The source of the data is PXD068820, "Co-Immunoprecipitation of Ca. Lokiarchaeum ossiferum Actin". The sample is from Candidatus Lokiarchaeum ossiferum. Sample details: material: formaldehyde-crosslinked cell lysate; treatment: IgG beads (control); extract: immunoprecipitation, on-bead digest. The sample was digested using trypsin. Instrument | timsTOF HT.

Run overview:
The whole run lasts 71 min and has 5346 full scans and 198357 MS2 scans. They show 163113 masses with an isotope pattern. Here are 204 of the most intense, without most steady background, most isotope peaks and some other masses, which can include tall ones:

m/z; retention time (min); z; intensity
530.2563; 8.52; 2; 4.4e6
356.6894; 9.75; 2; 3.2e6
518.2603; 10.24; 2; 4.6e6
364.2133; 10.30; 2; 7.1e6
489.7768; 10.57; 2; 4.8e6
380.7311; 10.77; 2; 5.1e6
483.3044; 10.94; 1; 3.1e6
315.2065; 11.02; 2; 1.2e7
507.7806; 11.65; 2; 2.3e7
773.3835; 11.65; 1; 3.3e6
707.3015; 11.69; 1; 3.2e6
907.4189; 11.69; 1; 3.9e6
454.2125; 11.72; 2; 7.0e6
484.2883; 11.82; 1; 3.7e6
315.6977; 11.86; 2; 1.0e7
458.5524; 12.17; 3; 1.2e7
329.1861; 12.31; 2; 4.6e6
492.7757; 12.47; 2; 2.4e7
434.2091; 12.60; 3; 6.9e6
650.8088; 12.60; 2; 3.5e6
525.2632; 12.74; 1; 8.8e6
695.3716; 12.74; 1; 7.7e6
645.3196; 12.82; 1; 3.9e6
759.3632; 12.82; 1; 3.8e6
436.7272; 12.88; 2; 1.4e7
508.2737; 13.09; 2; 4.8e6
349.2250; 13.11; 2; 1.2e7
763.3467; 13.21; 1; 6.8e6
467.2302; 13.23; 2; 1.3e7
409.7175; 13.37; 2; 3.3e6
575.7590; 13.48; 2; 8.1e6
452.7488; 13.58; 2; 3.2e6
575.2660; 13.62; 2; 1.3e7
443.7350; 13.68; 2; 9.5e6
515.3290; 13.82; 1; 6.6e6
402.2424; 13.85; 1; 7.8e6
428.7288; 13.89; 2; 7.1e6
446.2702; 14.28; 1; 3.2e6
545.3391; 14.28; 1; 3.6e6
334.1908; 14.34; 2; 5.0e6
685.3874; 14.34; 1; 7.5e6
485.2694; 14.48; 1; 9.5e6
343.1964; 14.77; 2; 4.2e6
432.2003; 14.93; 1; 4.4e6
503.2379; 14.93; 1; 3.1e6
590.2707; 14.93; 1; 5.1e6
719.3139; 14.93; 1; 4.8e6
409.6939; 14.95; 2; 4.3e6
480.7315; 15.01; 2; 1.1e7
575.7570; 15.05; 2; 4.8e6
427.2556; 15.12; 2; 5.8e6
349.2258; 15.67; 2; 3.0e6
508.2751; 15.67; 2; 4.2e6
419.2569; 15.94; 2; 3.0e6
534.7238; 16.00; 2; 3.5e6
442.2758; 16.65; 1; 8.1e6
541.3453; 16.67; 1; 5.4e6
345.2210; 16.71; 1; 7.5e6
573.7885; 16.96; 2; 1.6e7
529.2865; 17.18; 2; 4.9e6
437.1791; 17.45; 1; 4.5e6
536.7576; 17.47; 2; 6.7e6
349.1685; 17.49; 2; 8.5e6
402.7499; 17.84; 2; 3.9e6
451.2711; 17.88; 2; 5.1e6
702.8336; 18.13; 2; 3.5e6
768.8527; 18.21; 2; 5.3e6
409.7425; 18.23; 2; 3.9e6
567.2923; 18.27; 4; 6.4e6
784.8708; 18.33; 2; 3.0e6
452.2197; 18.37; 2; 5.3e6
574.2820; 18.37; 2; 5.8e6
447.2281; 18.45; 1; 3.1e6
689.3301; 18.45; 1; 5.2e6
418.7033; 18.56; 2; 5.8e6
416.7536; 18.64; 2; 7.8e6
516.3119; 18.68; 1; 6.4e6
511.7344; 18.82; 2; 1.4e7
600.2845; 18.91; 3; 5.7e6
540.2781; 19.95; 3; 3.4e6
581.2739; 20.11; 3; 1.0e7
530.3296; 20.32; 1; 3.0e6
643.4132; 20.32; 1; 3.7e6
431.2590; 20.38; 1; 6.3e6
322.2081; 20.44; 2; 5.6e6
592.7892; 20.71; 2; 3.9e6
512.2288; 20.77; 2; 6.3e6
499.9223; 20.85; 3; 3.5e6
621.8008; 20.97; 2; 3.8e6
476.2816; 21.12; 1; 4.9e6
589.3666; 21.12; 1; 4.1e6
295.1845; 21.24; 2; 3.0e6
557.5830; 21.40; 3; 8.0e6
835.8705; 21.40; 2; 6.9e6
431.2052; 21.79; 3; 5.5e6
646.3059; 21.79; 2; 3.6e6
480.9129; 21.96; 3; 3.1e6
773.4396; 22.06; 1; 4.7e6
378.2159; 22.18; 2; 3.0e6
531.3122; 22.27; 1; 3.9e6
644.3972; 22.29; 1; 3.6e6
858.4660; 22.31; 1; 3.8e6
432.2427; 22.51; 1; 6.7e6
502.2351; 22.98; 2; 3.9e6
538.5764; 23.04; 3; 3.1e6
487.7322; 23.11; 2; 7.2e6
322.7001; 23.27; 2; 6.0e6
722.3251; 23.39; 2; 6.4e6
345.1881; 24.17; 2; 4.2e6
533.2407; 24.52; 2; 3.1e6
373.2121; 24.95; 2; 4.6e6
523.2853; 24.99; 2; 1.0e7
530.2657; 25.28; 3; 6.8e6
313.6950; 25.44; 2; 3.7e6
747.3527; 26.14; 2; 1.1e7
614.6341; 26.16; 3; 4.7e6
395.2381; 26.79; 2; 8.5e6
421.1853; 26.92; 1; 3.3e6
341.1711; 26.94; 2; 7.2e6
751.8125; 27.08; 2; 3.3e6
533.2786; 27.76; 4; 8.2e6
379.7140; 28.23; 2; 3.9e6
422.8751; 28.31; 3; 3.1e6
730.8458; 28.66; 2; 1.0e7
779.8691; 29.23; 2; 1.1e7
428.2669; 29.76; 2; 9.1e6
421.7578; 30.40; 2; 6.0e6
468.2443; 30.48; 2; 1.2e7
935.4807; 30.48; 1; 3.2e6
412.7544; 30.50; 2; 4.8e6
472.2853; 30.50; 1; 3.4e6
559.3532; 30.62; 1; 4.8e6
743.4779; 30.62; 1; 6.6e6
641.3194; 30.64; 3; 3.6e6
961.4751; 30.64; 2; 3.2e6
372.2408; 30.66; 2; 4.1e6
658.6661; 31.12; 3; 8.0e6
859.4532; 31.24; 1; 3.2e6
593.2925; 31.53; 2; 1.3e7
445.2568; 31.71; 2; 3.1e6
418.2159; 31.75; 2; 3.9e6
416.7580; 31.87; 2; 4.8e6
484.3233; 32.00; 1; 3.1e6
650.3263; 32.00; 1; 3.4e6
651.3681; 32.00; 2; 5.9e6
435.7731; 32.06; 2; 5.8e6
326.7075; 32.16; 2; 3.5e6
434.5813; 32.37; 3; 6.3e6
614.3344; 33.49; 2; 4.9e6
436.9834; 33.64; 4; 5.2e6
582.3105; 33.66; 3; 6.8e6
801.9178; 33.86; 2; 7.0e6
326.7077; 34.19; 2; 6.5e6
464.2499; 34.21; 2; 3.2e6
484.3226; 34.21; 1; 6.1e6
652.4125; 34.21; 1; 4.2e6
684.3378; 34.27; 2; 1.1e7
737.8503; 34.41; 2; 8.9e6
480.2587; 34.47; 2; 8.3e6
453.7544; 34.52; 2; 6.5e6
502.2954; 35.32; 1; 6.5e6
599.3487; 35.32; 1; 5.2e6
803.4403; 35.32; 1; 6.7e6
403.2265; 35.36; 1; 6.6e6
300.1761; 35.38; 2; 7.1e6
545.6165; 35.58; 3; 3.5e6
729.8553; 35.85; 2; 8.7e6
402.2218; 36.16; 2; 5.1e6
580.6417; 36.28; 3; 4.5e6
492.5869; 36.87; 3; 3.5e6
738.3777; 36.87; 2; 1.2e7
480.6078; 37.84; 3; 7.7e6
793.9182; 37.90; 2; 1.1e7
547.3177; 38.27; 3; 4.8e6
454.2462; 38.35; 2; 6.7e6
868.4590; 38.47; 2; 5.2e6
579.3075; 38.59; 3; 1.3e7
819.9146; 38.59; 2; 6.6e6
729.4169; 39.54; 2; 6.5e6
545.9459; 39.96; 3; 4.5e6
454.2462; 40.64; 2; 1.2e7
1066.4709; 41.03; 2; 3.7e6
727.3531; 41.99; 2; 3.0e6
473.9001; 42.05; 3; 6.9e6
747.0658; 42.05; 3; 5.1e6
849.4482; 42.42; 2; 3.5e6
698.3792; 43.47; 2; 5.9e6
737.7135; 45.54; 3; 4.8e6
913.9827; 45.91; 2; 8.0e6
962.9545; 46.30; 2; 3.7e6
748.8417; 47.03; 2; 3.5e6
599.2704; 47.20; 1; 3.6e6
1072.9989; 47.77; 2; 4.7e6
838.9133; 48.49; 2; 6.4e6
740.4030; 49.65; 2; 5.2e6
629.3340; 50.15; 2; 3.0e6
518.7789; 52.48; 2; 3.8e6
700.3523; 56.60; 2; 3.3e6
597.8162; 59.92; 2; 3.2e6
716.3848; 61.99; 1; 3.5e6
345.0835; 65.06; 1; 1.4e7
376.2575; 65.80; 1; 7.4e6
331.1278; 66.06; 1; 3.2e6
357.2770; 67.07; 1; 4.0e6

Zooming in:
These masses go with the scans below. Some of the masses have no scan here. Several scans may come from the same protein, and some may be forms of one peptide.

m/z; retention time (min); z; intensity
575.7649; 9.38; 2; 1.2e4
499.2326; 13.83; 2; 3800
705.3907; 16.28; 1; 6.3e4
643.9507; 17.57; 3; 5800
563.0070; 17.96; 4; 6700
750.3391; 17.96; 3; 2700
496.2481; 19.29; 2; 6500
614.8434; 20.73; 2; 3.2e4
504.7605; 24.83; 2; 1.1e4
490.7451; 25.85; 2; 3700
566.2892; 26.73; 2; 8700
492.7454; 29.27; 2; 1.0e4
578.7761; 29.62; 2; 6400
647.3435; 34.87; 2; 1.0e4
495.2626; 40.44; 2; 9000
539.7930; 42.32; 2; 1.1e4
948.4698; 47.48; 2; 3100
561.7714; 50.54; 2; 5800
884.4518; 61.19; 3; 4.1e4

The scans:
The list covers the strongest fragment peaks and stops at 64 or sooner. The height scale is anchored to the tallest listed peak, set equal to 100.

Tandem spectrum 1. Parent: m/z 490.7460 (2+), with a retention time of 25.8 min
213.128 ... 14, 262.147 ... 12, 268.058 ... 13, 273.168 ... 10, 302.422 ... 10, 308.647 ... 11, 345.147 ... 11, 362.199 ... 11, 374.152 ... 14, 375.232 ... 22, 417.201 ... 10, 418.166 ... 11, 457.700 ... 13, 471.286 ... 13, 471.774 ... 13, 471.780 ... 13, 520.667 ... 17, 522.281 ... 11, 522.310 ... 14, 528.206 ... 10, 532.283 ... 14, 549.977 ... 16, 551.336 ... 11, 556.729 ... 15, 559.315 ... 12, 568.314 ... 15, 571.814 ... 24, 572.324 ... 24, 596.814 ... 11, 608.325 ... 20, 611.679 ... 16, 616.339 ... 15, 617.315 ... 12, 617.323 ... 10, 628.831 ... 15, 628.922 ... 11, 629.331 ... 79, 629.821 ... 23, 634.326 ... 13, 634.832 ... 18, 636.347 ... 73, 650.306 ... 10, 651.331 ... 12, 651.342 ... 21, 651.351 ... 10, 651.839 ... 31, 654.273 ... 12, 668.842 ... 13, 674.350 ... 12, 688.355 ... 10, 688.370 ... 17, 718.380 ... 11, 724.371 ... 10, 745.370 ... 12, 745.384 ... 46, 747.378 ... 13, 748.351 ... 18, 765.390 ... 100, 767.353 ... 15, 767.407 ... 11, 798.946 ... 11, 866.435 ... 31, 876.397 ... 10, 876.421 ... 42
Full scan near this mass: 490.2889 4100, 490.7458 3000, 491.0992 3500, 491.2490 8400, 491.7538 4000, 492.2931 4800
Assignment: NTENFISR (0.95)
From: Transcription regulator TrmB N-terminal domain-containing protein (NEF87_000448, A0ABY6HLH3)
Fragment annotation: [(262.15, "y2"), (345.15, "b3"), (375.23, "y3"), (522.31, "y4"), (636.35, "y5"), (747.38, "y6-H2O"), (748.35, "y6-NH3"), (765.39, "y6"), (866.44, "y7")]

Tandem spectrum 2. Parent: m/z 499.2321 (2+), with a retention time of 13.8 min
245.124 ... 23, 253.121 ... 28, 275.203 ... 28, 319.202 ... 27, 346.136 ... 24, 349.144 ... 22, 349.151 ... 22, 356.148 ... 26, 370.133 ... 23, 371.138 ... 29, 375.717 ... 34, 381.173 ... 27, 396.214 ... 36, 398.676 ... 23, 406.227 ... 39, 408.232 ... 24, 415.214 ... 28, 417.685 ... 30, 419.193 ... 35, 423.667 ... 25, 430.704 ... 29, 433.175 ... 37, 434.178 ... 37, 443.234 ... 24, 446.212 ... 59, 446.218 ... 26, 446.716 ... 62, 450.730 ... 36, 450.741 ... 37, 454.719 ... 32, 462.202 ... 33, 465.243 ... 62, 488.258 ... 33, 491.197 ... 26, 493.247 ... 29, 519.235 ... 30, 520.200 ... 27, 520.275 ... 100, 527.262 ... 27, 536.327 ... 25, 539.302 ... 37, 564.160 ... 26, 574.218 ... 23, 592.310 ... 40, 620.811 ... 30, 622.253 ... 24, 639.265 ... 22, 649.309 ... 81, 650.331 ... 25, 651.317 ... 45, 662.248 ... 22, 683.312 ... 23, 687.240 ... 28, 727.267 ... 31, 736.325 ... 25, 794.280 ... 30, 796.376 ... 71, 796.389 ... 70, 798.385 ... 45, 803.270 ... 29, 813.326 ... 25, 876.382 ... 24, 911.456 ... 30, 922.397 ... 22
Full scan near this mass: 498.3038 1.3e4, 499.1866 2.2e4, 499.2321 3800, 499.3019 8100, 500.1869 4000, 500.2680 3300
Assignment: SNFENSTAK (0.85)
From: Transcription regulator TrmB N-terminal domain-containing protein (NEF87_001274, A0ABY6HQY6)
Fragment annotation: [(319.20, "y3"), (349.15, "b3"), (406.23, "y4"), (446.72, "y8-H2O^2+"), (520.28, "y5"), (574.22, "b5-H2O"), (649.31, "y6"), (662.25, "b6-NH3"), (796.39, "y7")]

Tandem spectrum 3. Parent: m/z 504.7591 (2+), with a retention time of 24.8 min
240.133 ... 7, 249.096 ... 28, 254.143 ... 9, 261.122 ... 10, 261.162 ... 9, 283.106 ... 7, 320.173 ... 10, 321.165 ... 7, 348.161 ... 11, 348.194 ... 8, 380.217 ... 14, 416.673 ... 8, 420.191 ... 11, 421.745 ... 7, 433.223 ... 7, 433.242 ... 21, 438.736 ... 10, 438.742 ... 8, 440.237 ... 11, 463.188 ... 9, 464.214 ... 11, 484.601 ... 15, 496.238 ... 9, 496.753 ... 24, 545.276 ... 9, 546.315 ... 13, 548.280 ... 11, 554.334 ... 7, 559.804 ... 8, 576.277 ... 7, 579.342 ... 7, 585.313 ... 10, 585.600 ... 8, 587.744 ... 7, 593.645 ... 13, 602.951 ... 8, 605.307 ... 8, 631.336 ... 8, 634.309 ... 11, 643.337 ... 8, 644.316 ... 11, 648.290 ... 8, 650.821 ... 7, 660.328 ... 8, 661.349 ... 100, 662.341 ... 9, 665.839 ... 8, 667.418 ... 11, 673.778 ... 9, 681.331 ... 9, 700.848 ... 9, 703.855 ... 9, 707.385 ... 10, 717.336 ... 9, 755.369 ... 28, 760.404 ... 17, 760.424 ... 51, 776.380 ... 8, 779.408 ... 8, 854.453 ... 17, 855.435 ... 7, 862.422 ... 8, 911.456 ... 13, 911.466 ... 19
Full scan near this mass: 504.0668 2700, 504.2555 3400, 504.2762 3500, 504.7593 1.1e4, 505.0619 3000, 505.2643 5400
Assignment: [Gln->pyro-Glu]-QHVDLTGQK (0.99)
From: Transcription regulator TrmB N-terminal domain-containing protein (NEF87_001274, A0ABY6HQY6)
Fragment annotation: [(249.10, "b2"), (320.17, "a3"), (348.16, "b3"), (433.24, "y4"), (440.24, "y8-H2O^2+"), (463.19, "b4"), (496.24, "parent-NH3^2+"), (546.32, "y5"), (548.28, "a5"), (576.28, "b5"), (643.34, "y6-H2O"), (644.32, "y6-NH3"), (661.35, "y6"), (760.42, "y7"), (862.42, "b8")]

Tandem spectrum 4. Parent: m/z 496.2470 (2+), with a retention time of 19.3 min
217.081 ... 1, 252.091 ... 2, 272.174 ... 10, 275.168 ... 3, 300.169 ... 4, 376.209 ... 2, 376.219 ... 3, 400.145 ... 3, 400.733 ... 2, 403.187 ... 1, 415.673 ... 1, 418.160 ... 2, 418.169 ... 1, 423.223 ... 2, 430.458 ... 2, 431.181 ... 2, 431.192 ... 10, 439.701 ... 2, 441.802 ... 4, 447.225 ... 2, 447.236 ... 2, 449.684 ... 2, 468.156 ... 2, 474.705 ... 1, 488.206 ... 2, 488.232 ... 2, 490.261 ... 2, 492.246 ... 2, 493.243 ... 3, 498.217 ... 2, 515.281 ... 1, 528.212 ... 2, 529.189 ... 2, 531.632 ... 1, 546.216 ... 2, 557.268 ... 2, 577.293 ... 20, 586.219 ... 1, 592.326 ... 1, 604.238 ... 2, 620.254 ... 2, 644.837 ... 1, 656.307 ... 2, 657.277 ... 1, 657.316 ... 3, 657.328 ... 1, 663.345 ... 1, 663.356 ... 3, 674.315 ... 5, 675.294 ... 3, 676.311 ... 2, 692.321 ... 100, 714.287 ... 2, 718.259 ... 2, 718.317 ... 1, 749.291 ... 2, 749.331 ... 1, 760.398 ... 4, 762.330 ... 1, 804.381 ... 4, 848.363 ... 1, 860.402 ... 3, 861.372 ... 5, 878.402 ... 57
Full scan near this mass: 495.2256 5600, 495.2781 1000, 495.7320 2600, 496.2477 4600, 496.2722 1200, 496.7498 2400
Assignment: IWDSNTQK (0.98)
From: Transcription regulator TrmB N-terminal domain-containing protein (NEF87_001274, A0ABY6HQY6)
Fragment annotation: [(272.17, "a2"), (275.17, "y2"), (300.17, "b2"), (376.22, "y3"), (431.19, "y7-NH3^2+"), (439.70, "y7^2+"), (490.26, "y4"), (577.29, "y5"), (674.32, "y6-H2O"), (675.29, "y6-NH3"), (692.32, "y6"), (860.40, "y7-H2O"), (861.37, "y7-NH3"), (878.40, "y7")]

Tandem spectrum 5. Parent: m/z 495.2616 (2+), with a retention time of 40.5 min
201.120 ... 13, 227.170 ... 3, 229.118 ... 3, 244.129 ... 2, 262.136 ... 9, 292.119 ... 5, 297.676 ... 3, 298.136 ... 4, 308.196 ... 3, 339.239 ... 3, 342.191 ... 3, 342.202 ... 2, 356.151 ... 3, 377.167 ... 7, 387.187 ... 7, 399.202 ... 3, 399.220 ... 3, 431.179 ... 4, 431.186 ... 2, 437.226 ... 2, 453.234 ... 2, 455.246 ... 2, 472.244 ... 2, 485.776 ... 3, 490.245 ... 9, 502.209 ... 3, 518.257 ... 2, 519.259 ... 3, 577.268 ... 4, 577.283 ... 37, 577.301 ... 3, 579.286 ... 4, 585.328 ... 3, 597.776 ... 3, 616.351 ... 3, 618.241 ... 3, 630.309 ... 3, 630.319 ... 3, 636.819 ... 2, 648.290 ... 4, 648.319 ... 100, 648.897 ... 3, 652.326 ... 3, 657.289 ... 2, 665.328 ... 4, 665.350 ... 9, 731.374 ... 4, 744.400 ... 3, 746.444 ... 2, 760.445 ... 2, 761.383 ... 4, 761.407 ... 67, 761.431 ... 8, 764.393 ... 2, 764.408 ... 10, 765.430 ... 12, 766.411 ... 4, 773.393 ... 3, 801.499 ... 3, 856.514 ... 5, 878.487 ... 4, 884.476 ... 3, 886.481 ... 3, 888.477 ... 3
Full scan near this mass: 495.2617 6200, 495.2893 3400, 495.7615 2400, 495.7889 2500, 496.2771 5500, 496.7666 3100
Assignment: DLIASLDDK (0.99)
From: Transcription regulator TrmB N-terminal domain-containing protein (NEF87_001274, A0ABY6HQY6)
Fragment annotation: [(229.12, "b2"), (244.13, "y2-H2O"), (262.14, "y2"), (342.20, "b3"), (377.17, "y3"), (387.19, "internal-ASLD"), (431.18, "internal-SLDD"), (472.24, "y4-H2O"), (490.25, "y4"), (577.28, "y5"), (630.31, "y6-H2O"), (648.32, "y6"), (761.41, "y7")]

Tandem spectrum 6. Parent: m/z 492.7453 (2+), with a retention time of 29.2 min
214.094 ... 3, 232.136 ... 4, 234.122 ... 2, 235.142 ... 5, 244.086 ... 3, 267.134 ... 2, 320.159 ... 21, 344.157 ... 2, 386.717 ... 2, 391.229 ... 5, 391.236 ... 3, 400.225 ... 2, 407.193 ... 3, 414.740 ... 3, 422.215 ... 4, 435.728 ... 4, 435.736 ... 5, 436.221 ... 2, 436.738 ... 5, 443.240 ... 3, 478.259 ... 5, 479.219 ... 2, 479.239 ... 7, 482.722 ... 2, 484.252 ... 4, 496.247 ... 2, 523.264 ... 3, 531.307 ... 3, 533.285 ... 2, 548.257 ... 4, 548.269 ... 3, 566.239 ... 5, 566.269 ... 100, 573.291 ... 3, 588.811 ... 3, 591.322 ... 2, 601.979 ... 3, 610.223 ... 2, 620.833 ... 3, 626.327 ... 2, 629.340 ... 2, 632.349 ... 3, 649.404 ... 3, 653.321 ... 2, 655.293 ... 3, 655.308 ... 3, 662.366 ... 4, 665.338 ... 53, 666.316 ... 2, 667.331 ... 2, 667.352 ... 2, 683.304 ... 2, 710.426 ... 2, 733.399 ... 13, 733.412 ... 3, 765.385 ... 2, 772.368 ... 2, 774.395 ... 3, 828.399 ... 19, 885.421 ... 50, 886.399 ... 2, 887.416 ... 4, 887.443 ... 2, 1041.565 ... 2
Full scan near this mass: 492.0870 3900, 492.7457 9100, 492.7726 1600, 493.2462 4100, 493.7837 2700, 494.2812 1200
Assignment: unknown

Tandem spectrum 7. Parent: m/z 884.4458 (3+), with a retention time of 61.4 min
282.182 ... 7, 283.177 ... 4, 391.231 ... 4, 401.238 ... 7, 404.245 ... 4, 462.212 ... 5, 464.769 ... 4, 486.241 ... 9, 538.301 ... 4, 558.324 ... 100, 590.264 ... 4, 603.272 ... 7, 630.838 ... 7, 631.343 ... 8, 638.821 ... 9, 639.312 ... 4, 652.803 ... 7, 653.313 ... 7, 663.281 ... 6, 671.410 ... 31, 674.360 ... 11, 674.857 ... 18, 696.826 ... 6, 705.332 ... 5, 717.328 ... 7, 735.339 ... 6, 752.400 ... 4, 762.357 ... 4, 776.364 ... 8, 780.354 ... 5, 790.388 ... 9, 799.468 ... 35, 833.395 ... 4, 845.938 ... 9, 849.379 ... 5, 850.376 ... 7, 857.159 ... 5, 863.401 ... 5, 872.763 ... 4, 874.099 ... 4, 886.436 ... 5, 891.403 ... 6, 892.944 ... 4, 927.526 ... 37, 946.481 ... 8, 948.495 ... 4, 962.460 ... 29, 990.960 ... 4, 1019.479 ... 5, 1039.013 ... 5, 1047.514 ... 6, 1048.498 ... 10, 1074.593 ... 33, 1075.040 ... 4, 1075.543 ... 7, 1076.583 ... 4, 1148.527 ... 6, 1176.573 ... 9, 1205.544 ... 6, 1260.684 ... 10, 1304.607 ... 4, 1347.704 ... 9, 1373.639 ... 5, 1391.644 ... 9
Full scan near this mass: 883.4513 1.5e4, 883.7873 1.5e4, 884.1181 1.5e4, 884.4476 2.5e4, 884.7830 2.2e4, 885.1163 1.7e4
Assignment: not identified

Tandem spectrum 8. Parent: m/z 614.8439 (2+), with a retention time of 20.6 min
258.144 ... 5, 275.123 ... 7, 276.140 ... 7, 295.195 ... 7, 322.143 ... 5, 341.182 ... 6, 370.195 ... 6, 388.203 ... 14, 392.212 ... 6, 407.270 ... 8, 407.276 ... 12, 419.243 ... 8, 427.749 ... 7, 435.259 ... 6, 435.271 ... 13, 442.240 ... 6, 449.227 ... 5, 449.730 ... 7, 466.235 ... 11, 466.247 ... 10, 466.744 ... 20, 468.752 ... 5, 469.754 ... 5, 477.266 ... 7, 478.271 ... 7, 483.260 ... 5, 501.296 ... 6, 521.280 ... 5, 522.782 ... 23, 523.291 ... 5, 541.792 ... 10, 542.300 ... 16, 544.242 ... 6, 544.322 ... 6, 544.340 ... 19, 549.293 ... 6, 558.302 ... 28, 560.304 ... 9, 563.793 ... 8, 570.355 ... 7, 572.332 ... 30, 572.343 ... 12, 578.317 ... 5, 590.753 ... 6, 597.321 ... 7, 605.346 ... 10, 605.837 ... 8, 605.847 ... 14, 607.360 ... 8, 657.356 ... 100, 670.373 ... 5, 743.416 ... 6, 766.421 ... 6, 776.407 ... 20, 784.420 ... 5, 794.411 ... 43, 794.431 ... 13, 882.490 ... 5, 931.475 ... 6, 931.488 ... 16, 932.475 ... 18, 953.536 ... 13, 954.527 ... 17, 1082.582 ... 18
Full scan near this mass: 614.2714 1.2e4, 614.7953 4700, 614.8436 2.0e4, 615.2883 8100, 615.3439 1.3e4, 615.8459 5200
Assignment: no confident match

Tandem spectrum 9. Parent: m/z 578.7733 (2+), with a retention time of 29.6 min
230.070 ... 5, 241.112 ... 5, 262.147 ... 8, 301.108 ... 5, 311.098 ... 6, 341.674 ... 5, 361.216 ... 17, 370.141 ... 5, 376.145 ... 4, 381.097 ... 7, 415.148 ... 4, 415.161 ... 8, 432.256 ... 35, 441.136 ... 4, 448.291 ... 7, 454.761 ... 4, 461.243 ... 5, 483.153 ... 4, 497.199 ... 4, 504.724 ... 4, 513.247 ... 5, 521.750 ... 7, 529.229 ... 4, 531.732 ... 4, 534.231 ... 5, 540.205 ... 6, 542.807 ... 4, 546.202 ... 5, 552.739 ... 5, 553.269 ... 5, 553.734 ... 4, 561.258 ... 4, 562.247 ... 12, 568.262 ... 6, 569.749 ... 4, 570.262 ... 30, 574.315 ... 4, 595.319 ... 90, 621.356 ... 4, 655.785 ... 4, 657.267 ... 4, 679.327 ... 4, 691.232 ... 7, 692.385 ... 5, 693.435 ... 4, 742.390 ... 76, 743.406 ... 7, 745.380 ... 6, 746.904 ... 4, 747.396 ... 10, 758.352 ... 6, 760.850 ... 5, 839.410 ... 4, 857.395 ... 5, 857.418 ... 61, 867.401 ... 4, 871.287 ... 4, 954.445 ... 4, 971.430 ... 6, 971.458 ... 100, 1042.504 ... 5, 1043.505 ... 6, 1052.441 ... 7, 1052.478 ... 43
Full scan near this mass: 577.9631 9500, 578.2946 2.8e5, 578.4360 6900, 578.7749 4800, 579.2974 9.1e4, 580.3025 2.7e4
Assignment: NANDFYAVSR (0.99)
From: Transcription regulator TrmB N-terminal domain-containing protein (NEF87_001274, A0ABY6HQY6)
Fragment annotation: [(262.15, "y2"), (361.22, "y3"), (415.16, "b4"), (432.26, "y4"), (497.20, "internal-DFYA"), (513.25, "y9-NH3^2+"), (521.75, "y9^2+"), (540.21, "internal-NDFY"), (570.26, "parent-NH3^2+"), (595.32, "y5"), (742.39, "y6"), (839.41, "y7-H2O"), (857.42, "y7"), (954.45, "y8-NH3"), (971.46, "y8"), (1042.50, "y9"), (1043.51, "y9 isotope")]

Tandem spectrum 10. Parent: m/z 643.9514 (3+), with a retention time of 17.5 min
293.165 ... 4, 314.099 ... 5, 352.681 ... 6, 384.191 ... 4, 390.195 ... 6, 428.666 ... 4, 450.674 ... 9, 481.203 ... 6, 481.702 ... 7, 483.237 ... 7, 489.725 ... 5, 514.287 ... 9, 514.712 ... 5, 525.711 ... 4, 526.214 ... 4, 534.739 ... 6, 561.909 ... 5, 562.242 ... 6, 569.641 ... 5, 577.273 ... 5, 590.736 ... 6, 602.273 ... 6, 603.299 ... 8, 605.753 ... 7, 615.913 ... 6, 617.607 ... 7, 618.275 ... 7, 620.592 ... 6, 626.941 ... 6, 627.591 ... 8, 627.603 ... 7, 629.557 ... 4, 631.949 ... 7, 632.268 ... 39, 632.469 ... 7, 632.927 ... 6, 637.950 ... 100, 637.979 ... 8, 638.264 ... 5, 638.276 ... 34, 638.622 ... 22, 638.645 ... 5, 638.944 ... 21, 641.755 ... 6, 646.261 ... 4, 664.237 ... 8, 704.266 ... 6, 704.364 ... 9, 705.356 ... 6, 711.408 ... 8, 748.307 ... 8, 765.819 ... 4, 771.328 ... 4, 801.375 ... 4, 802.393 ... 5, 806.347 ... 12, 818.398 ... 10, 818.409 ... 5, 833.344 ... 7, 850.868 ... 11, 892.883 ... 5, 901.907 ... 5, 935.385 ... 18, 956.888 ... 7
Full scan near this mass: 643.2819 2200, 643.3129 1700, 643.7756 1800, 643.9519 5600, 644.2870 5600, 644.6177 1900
Assignment: QTGLGHNDEC[Carbamidomethyl]NTNVNEK (0.90)
From: Transcription regulator TrmB N-terminal domain-containing protein (NEF87_001274, A0ABY6HQY6)
Fragment annotation: [(352.68, "y6^2+"), (390.20, "y3"), (481.20, "y8-NH3^2+"), (481.70, "y8-NH3^2+ isotope"), (489.73, "y8^2+"), (577.27, "b6-NH3"), (603.30, "y5"), (637.95, "parent-H2O^3+"), (638.28, "parent-NH3^3+"), (704.36, "y6"), (765.82, "y13^2+"), (801.38, "y7-NH3"), (806.35, "b8-NH3"), (818.40, "y7"), (850.87, "y15^2+"), (892.88, "y16-NH3^2+"), (935.39, "b9-NH3")]

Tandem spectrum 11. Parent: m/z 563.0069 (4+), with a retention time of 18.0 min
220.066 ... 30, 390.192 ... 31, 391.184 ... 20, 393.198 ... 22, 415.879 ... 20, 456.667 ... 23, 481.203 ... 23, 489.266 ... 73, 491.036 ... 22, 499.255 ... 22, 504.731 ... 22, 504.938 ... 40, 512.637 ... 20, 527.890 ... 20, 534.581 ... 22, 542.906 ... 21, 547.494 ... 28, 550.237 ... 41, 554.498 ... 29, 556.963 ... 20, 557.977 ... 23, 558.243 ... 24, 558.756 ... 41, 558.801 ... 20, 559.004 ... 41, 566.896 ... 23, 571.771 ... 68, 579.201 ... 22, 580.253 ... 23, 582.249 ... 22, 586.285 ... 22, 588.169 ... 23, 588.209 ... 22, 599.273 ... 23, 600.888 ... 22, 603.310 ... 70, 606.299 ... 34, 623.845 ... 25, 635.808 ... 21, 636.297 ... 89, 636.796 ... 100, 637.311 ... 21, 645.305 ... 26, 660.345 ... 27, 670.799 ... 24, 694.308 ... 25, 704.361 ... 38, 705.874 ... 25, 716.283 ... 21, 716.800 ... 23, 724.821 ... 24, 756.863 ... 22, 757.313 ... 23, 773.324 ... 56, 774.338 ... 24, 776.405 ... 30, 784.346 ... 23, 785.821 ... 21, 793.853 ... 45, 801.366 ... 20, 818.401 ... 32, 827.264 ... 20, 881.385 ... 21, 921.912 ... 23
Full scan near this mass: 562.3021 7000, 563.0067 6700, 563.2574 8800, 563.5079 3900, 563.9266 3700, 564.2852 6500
Against scan 10, this peptide measures about 319.17 Da heavier. The peaks in common include that scan's y5, y6 and y7.
Assignment: YRQTGLGHNDEC[Carbamidomethyl]NTNVNEK (0.99)
From: Transcription regulator TrmB N-terminal domain-containing protein (NEF87_001274, A0ABY6HQY6)
Fragment annotation: [(481.20, "y8-NH3^2+"), (489.27, "y4"), (558.76, "parent-NH3^4+"), (559.00, "parent-NH3^4+ isotope"), (571.77, "b10^2+"), (586.29, "y5-NH3"), (603.31, "y5"), (606.30, "b5"), (636.30, "b11^2+"), (636.80, "b11^2+ isotope"), (704.36, "y6"), (773.32, "b13^2+"), (776.41, "b7"), (801.37, "y7-NH3"), (818.40, "y7")]

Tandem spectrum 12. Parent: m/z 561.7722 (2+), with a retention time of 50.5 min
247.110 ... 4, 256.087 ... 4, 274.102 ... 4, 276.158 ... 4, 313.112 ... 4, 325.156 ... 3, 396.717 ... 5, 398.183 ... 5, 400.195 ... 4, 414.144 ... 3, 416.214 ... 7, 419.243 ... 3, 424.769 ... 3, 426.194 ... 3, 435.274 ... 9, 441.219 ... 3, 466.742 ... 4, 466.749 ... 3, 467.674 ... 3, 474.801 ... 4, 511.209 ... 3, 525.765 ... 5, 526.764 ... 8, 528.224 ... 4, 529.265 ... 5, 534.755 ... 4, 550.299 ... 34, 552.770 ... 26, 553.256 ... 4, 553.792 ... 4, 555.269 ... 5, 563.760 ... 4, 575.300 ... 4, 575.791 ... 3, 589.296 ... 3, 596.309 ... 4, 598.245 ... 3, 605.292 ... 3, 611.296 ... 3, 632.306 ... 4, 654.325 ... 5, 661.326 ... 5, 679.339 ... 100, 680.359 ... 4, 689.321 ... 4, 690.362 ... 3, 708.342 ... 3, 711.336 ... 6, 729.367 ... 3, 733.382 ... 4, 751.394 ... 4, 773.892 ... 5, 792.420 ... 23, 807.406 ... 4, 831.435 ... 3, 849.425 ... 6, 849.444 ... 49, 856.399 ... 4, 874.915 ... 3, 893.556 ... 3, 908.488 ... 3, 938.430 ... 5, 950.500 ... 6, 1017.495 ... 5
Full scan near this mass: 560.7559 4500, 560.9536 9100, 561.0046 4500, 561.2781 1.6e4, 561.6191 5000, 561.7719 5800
Assignment: DGTGIEDLFR (0.99)
From: GTP-binding protein (NEF87_003528, A0ABY6HUQ5)
Fragment annotation: [(274.10, "b3"), (313.11, "b4-H2O"), (396.72, "y6^2+"), (416.21, "y7-H2O^2+"), (426.19, "b5-H2O"), (435.27, "y3"), (466.74, "y8-H2O^2+"), (550.30, "y4"), (552.77, "parent-H2O^2+"), (553.26, "parent-NH3^2+"), (661.33, "y5-H2O"), (679.34, "y5"), (792.42, "y6"), (831.44, "y7-H2O"), (849.44, "y7"), (950.50, "y8")]

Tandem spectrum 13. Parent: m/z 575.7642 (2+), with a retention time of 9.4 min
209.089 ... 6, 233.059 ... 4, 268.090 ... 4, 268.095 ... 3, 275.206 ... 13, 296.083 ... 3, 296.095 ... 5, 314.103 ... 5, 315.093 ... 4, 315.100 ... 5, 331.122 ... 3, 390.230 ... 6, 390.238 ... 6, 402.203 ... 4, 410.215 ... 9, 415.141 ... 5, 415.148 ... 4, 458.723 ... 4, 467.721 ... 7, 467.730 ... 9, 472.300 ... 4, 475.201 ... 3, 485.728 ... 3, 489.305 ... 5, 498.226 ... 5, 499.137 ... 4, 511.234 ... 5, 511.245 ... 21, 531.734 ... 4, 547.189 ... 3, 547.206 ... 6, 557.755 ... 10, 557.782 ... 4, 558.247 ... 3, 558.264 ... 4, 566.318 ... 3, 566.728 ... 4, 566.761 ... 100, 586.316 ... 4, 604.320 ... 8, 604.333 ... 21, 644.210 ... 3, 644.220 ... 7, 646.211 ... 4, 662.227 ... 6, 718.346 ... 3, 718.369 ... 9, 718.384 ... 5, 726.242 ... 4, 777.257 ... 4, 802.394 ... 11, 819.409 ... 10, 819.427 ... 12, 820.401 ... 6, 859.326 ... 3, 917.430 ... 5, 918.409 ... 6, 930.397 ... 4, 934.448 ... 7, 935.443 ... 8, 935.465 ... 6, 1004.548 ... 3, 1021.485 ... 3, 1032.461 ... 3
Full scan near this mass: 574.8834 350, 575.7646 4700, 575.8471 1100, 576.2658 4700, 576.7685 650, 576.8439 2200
Assignment: ESDTNDVDKK (0.99)
From: Transcription regulator TrmB N-terminal domain-containing protein (NEF87_001274, A0ABY6HQY6)
Fragment annotation: [(275.21, "y2"), (314.10, "b3-H2O"), (390.24, "y3"), (410.22, "y7^2+"), (415.15, "b4-H2O"), (458.72, "y8-H2O^2+"), (467.73, "y8^2+"), (489.31, "y4"), (511.25, "y9^2+"), (547.21, "b5"), (566.76, "parent-H2O^2+"), (586.32, "y5-H2O"), (604.33, "y5"), (644.22, "b6-H2O"), (662.23, "b6"), (718.37, "y6"), (802.39, "y7-NH3"), (819.43, "y7"), (917.43, "y8-NH3"), (934.45, "y8"), (935.44, "y8 isotope"), (1021.49, "y9")]

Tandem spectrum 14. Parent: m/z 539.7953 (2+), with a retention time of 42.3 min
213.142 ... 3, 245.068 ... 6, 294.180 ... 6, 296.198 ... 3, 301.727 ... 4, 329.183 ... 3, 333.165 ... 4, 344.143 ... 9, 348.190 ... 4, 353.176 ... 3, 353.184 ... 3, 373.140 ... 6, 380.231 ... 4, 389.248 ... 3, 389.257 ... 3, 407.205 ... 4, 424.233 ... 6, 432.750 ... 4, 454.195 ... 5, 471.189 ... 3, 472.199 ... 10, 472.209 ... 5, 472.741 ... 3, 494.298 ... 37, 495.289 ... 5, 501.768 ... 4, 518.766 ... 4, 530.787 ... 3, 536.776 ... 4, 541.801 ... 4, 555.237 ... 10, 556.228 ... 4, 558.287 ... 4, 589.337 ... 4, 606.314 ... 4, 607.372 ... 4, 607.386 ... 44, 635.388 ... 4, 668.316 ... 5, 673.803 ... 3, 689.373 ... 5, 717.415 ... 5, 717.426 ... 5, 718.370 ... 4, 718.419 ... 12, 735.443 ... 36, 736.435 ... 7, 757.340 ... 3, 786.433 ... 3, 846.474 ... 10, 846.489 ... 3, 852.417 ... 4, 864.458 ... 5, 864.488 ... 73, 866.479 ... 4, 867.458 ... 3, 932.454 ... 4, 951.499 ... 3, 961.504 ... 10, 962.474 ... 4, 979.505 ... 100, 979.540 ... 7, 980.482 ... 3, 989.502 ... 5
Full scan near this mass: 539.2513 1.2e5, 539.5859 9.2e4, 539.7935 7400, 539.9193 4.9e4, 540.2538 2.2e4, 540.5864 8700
Assignment: VDEQISLFK (0.99)
From: Transcription regulator TrmB N-terminal domain-containing protein (NEF87_001274, A0ABY6HQY6)
Fragment annotation: [(294.18, "y2"), (329.18, "internal-QIS"), (344.14, "b3"), (348.19, "internal-SLF"), (389.26, "y3-H2O"), (424.23, "y7-NH3^2+"), (432.75, "y7^2+"), (454.20, "b4-H2O"), (472.20, "b4"), (494.30, "y4"), (530.79, "parent-H2O^2+"), (607.39, "y5"), (717.43, "y6-H2O"), (718.42, "y6-NH3"), (735.44, "y6"), (846.47, "y7-H2O"), (864.49, "y7"), (932.45, "b8"), (961.50, "y8-H2O"), (962.47, "y8-NH3"), (979.51, "y8")]

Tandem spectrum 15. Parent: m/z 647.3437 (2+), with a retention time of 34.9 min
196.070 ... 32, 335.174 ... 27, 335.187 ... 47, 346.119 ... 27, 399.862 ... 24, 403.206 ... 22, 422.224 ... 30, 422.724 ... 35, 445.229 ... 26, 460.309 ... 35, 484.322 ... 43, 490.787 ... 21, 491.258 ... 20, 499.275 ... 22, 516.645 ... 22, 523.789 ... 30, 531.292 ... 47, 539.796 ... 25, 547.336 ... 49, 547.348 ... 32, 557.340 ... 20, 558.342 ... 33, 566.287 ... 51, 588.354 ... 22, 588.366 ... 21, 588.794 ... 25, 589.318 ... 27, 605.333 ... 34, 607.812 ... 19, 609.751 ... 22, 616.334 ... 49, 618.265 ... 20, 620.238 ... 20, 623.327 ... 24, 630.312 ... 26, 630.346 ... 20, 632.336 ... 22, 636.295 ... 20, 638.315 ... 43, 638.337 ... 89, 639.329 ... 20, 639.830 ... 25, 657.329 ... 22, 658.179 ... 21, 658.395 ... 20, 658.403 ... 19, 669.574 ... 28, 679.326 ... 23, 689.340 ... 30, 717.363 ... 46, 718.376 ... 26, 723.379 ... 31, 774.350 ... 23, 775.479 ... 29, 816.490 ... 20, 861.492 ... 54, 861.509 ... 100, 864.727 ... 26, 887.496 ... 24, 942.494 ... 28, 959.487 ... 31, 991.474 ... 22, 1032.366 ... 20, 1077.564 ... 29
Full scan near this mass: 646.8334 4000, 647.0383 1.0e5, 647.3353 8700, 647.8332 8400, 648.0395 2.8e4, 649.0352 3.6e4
Assignment: no peptide assigned

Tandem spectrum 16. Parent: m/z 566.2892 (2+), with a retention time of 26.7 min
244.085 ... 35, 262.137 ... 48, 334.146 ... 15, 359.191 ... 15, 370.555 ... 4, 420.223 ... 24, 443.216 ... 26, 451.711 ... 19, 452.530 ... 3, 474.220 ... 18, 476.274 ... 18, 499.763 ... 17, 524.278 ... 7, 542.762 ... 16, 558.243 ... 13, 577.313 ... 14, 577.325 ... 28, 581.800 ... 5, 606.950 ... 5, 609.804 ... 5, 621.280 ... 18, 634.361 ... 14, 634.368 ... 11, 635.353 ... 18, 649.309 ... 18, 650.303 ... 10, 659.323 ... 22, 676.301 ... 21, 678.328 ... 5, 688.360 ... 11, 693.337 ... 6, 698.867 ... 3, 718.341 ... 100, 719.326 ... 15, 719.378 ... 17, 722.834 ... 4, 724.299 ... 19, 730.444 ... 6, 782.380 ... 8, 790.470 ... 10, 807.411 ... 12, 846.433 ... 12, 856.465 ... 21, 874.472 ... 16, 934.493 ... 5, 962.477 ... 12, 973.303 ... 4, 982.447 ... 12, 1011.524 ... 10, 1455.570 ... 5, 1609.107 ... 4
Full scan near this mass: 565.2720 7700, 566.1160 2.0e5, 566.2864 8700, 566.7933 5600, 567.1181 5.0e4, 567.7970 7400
Assignment: GDIKPFDPDK (0.99)
From: ribonucleoside-triphosphate reductase (thioredoxin) (NEF87_002930, A0ABY6HT05)
Fragment annotation: [(262.14, "y2"), (359.19, "y3"), (474.22, "y4"), (621.28, "y5"), (718.34, "y6"), (846.43, "y7")]

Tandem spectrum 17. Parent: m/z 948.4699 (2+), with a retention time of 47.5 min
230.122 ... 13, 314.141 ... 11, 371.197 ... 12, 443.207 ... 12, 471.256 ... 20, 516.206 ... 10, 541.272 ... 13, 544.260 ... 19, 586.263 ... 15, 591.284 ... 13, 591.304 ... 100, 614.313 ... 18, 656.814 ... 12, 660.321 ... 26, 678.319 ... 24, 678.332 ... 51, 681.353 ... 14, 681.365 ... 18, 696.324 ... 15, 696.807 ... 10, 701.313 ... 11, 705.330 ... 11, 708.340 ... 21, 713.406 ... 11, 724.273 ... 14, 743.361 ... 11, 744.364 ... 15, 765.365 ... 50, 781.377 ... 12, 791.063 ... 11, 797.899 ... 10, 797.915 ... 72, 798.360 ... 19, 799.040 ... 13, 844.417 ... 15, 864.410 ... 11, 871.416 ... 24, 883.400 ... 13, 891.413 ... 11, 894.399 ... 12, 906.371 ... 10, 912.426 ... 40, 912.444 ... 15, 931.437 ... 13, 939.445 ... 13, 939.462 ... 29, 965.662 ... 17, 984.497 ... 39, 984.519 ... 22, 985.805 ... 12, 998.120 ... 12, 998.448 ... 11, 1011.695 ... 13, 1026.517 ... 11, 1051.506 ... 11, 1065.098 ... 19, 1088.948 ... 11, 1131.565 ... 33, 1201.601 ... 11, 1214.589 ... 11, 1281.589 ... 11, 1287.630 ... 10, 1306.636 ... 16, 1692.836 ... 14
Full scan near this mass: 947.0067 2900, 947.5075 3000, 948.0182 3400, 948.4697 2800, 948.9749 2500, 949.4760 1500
Assignment: not identified

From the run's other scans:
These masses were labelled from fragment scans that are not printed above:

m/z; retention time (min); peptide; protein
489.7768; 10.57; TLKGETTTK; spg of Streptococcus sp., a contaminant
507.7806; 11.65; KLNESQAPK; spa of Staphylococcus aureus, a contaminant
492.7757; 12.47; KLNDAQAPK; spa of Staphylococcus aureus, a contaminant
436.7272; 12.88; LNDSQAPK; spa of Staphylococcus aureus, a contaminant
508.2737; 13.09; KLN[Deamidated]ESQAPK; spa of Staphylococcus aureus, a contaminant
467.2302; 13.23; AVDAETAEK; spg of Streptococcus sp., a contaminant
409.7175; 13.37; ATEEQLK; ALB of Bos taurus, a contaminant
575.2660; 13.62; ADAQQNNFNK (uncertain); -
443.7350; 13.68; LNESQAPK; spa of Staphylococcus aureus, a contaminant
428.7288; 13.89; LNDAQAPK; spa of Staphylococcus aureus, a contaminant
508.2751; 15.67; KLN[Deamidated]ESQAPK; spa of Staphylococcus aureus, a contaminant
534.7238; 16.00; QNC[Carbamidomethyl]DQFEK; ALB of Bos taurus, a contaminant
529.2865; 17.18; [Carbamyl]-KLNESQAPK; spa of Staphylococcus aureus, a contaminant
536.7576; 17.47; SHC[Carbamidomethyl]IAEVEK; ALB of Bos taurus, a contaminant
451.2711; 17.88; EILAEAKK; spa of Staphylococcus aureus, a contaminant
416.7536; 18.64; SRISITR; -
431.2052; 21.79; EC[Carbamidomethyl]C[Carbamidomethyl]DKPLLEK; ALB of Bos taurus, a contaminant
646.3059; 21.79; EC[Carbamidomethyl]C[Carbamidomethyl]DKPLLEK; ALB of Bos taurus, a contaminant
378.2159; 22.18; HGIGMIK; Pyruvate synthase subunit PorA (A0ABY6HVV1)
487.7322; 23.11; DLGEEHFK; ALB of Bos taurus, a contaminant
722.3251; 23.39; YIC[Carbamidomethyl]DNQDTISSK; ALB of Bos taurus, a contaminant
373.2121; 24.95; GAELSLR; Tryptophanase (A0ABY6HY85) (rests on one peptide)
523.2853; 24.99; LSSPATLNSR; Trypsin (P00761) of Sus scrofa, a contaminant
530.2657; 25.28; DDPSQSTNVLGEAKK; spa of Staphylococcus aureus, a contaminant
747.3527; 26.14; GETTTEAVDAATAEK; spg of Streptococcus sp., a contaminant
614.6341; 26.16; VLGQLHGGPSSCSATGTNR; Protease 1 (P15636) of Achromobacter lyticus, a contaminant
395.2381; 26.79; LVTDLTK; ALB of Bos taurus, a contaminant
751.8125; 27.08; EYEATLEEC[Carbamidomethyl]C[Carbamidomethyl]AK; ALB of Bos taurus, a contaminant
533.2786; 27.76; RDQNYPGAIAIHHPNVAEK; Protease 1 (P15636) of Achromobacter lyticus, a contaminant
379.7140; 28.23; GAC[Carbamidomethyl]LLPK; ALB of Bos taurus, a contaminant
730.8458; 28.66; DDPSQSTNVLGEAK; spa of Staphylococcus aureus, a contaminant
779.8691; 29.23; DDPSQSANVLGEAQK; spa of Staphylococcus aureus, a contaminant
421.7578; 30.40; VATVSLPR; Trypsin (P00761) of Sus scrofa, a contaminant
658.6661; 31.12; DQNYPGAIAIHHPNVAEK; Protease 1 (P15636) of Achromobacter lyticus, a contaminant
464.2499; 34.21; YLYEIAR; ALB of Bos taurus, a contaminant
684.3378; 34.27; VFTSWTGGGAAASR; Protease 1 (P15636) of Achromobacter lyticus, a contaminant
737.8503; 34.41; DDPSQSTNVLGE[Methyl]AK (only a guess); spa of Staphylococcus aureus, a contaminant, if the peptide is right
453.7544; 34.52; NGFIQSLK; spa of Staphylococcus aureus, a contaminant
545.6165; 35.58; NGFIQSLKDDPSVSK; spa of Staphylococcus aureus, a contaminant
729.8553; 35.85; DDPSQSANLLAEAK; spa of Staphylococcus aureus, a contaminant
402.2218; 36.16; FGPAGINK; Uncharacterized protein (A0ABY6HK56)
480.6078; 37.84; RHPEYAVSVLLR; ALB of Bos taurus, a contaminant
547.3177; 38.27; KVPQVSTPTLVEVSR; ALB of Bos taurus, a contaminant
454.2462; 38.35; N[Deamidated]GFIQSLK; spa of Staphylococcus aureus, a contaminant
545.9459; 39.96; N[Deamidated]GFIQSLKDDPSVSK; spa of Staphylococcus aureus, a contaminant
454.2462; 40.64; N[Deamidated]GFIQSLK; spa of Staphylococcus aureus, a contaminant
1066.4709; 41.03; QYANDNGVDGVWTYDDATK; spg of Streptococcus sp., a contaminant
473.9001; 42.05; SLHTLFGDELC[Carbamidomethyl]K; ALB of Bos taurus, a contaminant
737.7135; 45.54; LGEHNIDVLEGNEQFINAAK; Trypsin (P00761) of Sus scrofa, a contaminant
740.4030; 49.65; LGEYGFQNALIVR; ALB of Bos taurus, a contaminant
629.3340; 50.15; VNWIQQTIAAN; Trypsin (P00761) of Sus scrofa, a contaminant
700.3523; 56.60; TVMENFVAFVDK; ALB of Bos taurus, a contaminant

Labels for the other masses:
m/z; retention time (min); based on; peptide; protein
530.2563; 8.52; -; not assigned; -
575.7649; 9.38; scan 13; ESDTNDVDKK; Transcription regulator TrmB N-terminal domain-containing protein (A0ABY6HQY6)
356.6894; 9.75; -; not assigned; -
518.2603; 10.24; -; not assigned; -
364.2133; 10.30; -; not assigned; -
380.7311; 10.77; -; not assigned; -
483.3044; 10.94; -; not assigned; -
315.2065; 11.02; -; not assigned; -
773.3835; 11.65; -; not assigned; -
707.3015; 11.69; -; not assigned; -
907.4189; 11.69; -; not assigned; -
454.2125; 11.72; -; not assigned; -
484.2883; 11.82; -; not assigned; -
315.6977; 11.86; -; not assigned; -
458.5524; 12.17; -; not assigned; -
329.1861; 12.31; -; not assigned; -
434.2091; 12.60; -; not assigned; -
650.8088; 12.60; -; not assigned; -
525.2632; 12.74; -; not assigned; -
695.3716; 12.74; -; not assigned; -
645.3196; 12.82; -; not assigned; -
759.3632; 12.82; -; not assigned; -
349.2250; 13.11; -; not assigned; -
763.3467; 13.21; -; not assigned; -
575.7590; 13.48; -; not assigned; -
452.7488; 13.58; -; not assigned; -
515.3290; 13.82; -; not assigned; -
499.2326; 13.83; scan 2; SNFENSTAK; Transcription regulator TrmB N-terminal domain-containing protein (A0ABY6HQY6)
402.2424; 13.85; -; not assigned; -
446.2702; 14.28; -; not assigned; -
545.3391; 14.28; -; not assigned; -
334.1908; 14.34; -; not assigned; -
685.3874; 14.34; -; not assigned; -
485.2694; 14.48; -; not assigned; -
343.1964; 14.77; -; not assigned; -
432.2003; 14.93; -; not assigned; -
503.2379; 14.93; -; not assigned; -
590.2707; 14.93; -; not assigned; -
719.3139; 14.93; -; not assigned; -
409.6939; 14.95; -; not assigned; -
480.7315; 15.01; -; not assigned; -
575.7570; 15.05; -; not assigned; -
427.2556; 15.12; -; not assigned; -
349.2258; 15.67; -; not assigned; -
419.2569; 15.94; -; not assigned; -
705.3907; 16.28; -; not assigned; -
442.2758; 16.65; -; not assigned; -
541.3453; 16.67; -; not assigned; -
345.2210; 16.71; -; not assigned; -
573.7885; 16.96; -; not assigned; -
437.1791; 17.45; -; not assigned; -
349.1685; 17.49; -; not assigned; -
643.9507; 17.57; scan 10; QTGLGHNDEC[Carbamidomethyl]NTNVNEK; Transcription regulator TrmB N-terminal domain-containing protein (A0ABY6HQY6)
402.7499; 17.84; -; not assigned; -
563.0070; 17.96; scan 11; YRQTGLGHNDEC[Carbamidomethyl]NTNVNEK; Transcription regulator TrmB N-terminal domain-containing protein (A0ABY6HQY6)
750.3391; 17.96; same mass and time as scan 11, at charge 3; YRQTGLGHNDEC[Carbamidomethyl]NTNVNEK; Transcription regulator TrmB N-terminal domain-containing protein (A0ABY6HQY6)
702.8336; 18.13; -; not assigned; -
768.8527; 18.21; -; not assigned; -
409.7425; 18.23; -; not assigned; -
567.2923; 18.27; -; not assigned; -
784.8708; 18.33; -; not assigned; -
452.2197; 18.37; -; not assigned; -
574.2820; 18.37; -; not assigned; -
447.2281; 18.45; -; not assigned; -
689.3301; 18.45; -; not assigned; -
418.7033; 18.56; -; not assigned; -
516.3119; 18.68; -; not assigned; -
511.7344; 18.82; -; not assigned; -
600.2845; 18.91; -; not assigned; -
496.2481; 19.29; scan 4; IWDSNTQK; Transcription regulator TrmB N-terminal domain-containing protein (A0ABY6HQY6)
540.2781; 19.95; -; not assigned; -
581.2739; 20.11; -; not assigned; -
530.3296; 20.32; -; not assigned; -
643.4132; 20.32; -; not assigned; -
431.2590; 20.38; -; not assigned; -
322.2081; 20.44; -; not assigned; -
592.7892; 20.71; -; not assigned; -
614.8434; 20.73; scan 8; not assigned; -
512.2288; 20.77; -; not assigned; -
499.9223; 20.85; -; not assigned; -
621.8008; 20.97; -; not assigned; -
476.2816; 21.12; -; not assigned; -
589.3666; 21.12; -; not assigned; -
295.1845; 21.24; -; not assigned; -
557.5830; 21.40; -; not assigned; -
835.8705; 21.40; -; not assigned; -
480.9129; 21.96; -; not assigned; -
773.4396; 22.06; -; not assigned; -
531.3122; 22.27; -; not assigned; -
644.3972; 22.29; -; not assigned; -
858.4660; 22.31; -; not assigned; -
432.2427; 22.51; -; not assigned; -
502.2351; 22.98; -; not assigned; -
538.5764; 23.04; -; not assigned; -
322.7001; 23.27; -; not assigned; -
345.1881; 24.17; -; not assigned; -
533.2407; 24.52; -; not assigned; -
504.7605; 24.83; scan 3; [Gln->pyro-Glu]-QHVDLTGQK; Transcription regulator TrmB N-terminal domain-containing protein (A0ABY6HQY6)
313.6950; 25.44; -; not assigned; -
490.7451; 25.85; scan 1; NTENFISR; Transcription regulator TrmB N-terminal domain-containing protein (A0ABY6HLH3)
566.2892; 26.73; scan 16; GDIKPFDPDK; ribonucleoside-triphosphate reductase (thioredoxin) (A0ABY6HT05)
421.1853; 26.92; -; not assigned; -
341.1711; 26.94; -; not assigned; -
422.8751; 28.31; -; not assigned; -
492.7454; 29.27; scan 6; not assigned; -
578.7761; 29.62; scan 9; NANDFYAVSR; Transcription regulator TrmB N-terminal domain-containing protein (A0ABY6HQY6)
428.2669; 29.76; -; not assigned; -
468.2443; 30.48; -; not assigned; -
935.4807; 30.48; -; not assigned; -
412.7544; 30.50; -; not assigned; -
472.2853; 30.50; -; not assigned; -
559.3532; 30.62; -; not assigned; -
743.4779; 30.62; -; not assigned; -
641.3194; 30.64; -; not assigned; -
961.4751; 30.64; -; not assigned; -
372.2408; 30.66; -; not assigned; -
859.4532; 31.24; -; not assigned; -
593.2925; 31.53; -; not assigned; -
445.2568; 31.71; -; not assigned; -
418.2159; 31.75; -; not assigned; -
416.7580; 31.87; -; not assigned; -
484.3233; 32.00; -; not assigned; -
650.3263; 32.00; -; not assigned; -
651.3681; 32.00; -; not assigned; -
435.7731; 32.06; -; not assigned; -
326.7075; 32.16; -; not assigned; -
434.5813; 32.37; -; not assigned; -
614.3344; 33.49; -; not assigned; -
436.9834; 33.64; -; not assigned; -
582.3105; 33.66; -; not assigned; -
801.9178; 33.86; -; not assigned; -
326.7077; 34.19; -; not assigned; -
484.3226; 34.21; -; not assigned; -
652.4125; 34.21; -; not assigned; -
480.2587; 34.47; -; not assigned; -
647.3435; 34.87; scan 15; not assigned; -
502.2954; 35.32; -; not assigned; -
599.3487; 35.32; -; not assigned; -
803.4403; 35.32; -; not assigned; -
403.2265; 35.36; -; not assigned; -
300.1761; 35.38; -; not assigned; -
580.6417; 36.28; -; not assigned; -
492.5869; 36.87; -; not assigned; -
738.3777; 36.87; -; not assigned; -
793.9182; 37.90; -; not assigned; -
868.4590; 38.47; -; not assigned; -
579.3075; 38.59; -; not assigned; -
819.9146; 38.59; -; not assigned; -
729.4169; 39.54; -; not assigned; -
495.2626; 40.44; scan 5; DLIASLDDK; Transcription regulator TrmB N-terminal domain-containing protein (A0ABY6HQY6)
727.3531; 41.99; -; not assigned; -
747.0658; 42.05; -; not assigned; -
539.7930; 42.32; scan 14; VDEQISLFK; Transcription regulator TrmB N-terminal domain-containing protein (A0ABY6HQY6)
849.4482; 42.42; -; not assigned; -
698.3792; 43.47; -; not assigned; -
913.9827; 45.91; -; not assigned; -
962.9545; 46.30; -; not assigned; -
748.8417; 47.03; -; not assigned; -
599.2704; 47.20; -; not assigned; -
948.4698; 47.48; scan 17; not assigned; -
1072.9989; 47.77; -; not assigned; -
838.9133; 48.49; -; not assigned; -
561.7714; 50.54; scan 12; DGTGIEDLFR; GTP-binding protein (A0ABY6HUQ5)
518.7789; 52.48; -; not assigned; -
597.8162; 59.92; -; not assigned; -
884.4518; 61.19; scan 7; not assigned; -
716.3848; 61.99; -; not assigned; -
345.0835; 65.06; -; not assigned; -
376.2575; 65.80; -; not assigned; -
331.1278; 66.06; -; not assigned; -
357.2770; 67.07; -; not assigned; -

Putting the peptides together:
- Scans 2, 3, 4, 5, 9, 10, 11, 13 and 14: 9 peptides of Transcription regulator TrmB N-terminal domain-containing protein (NEF87_001274, A0ABY6HQY6). These scans cover residues 137-146, 280-287, 519-527, 624-642, 749-757, 802-819 and 995-1004 of its 1050 residues.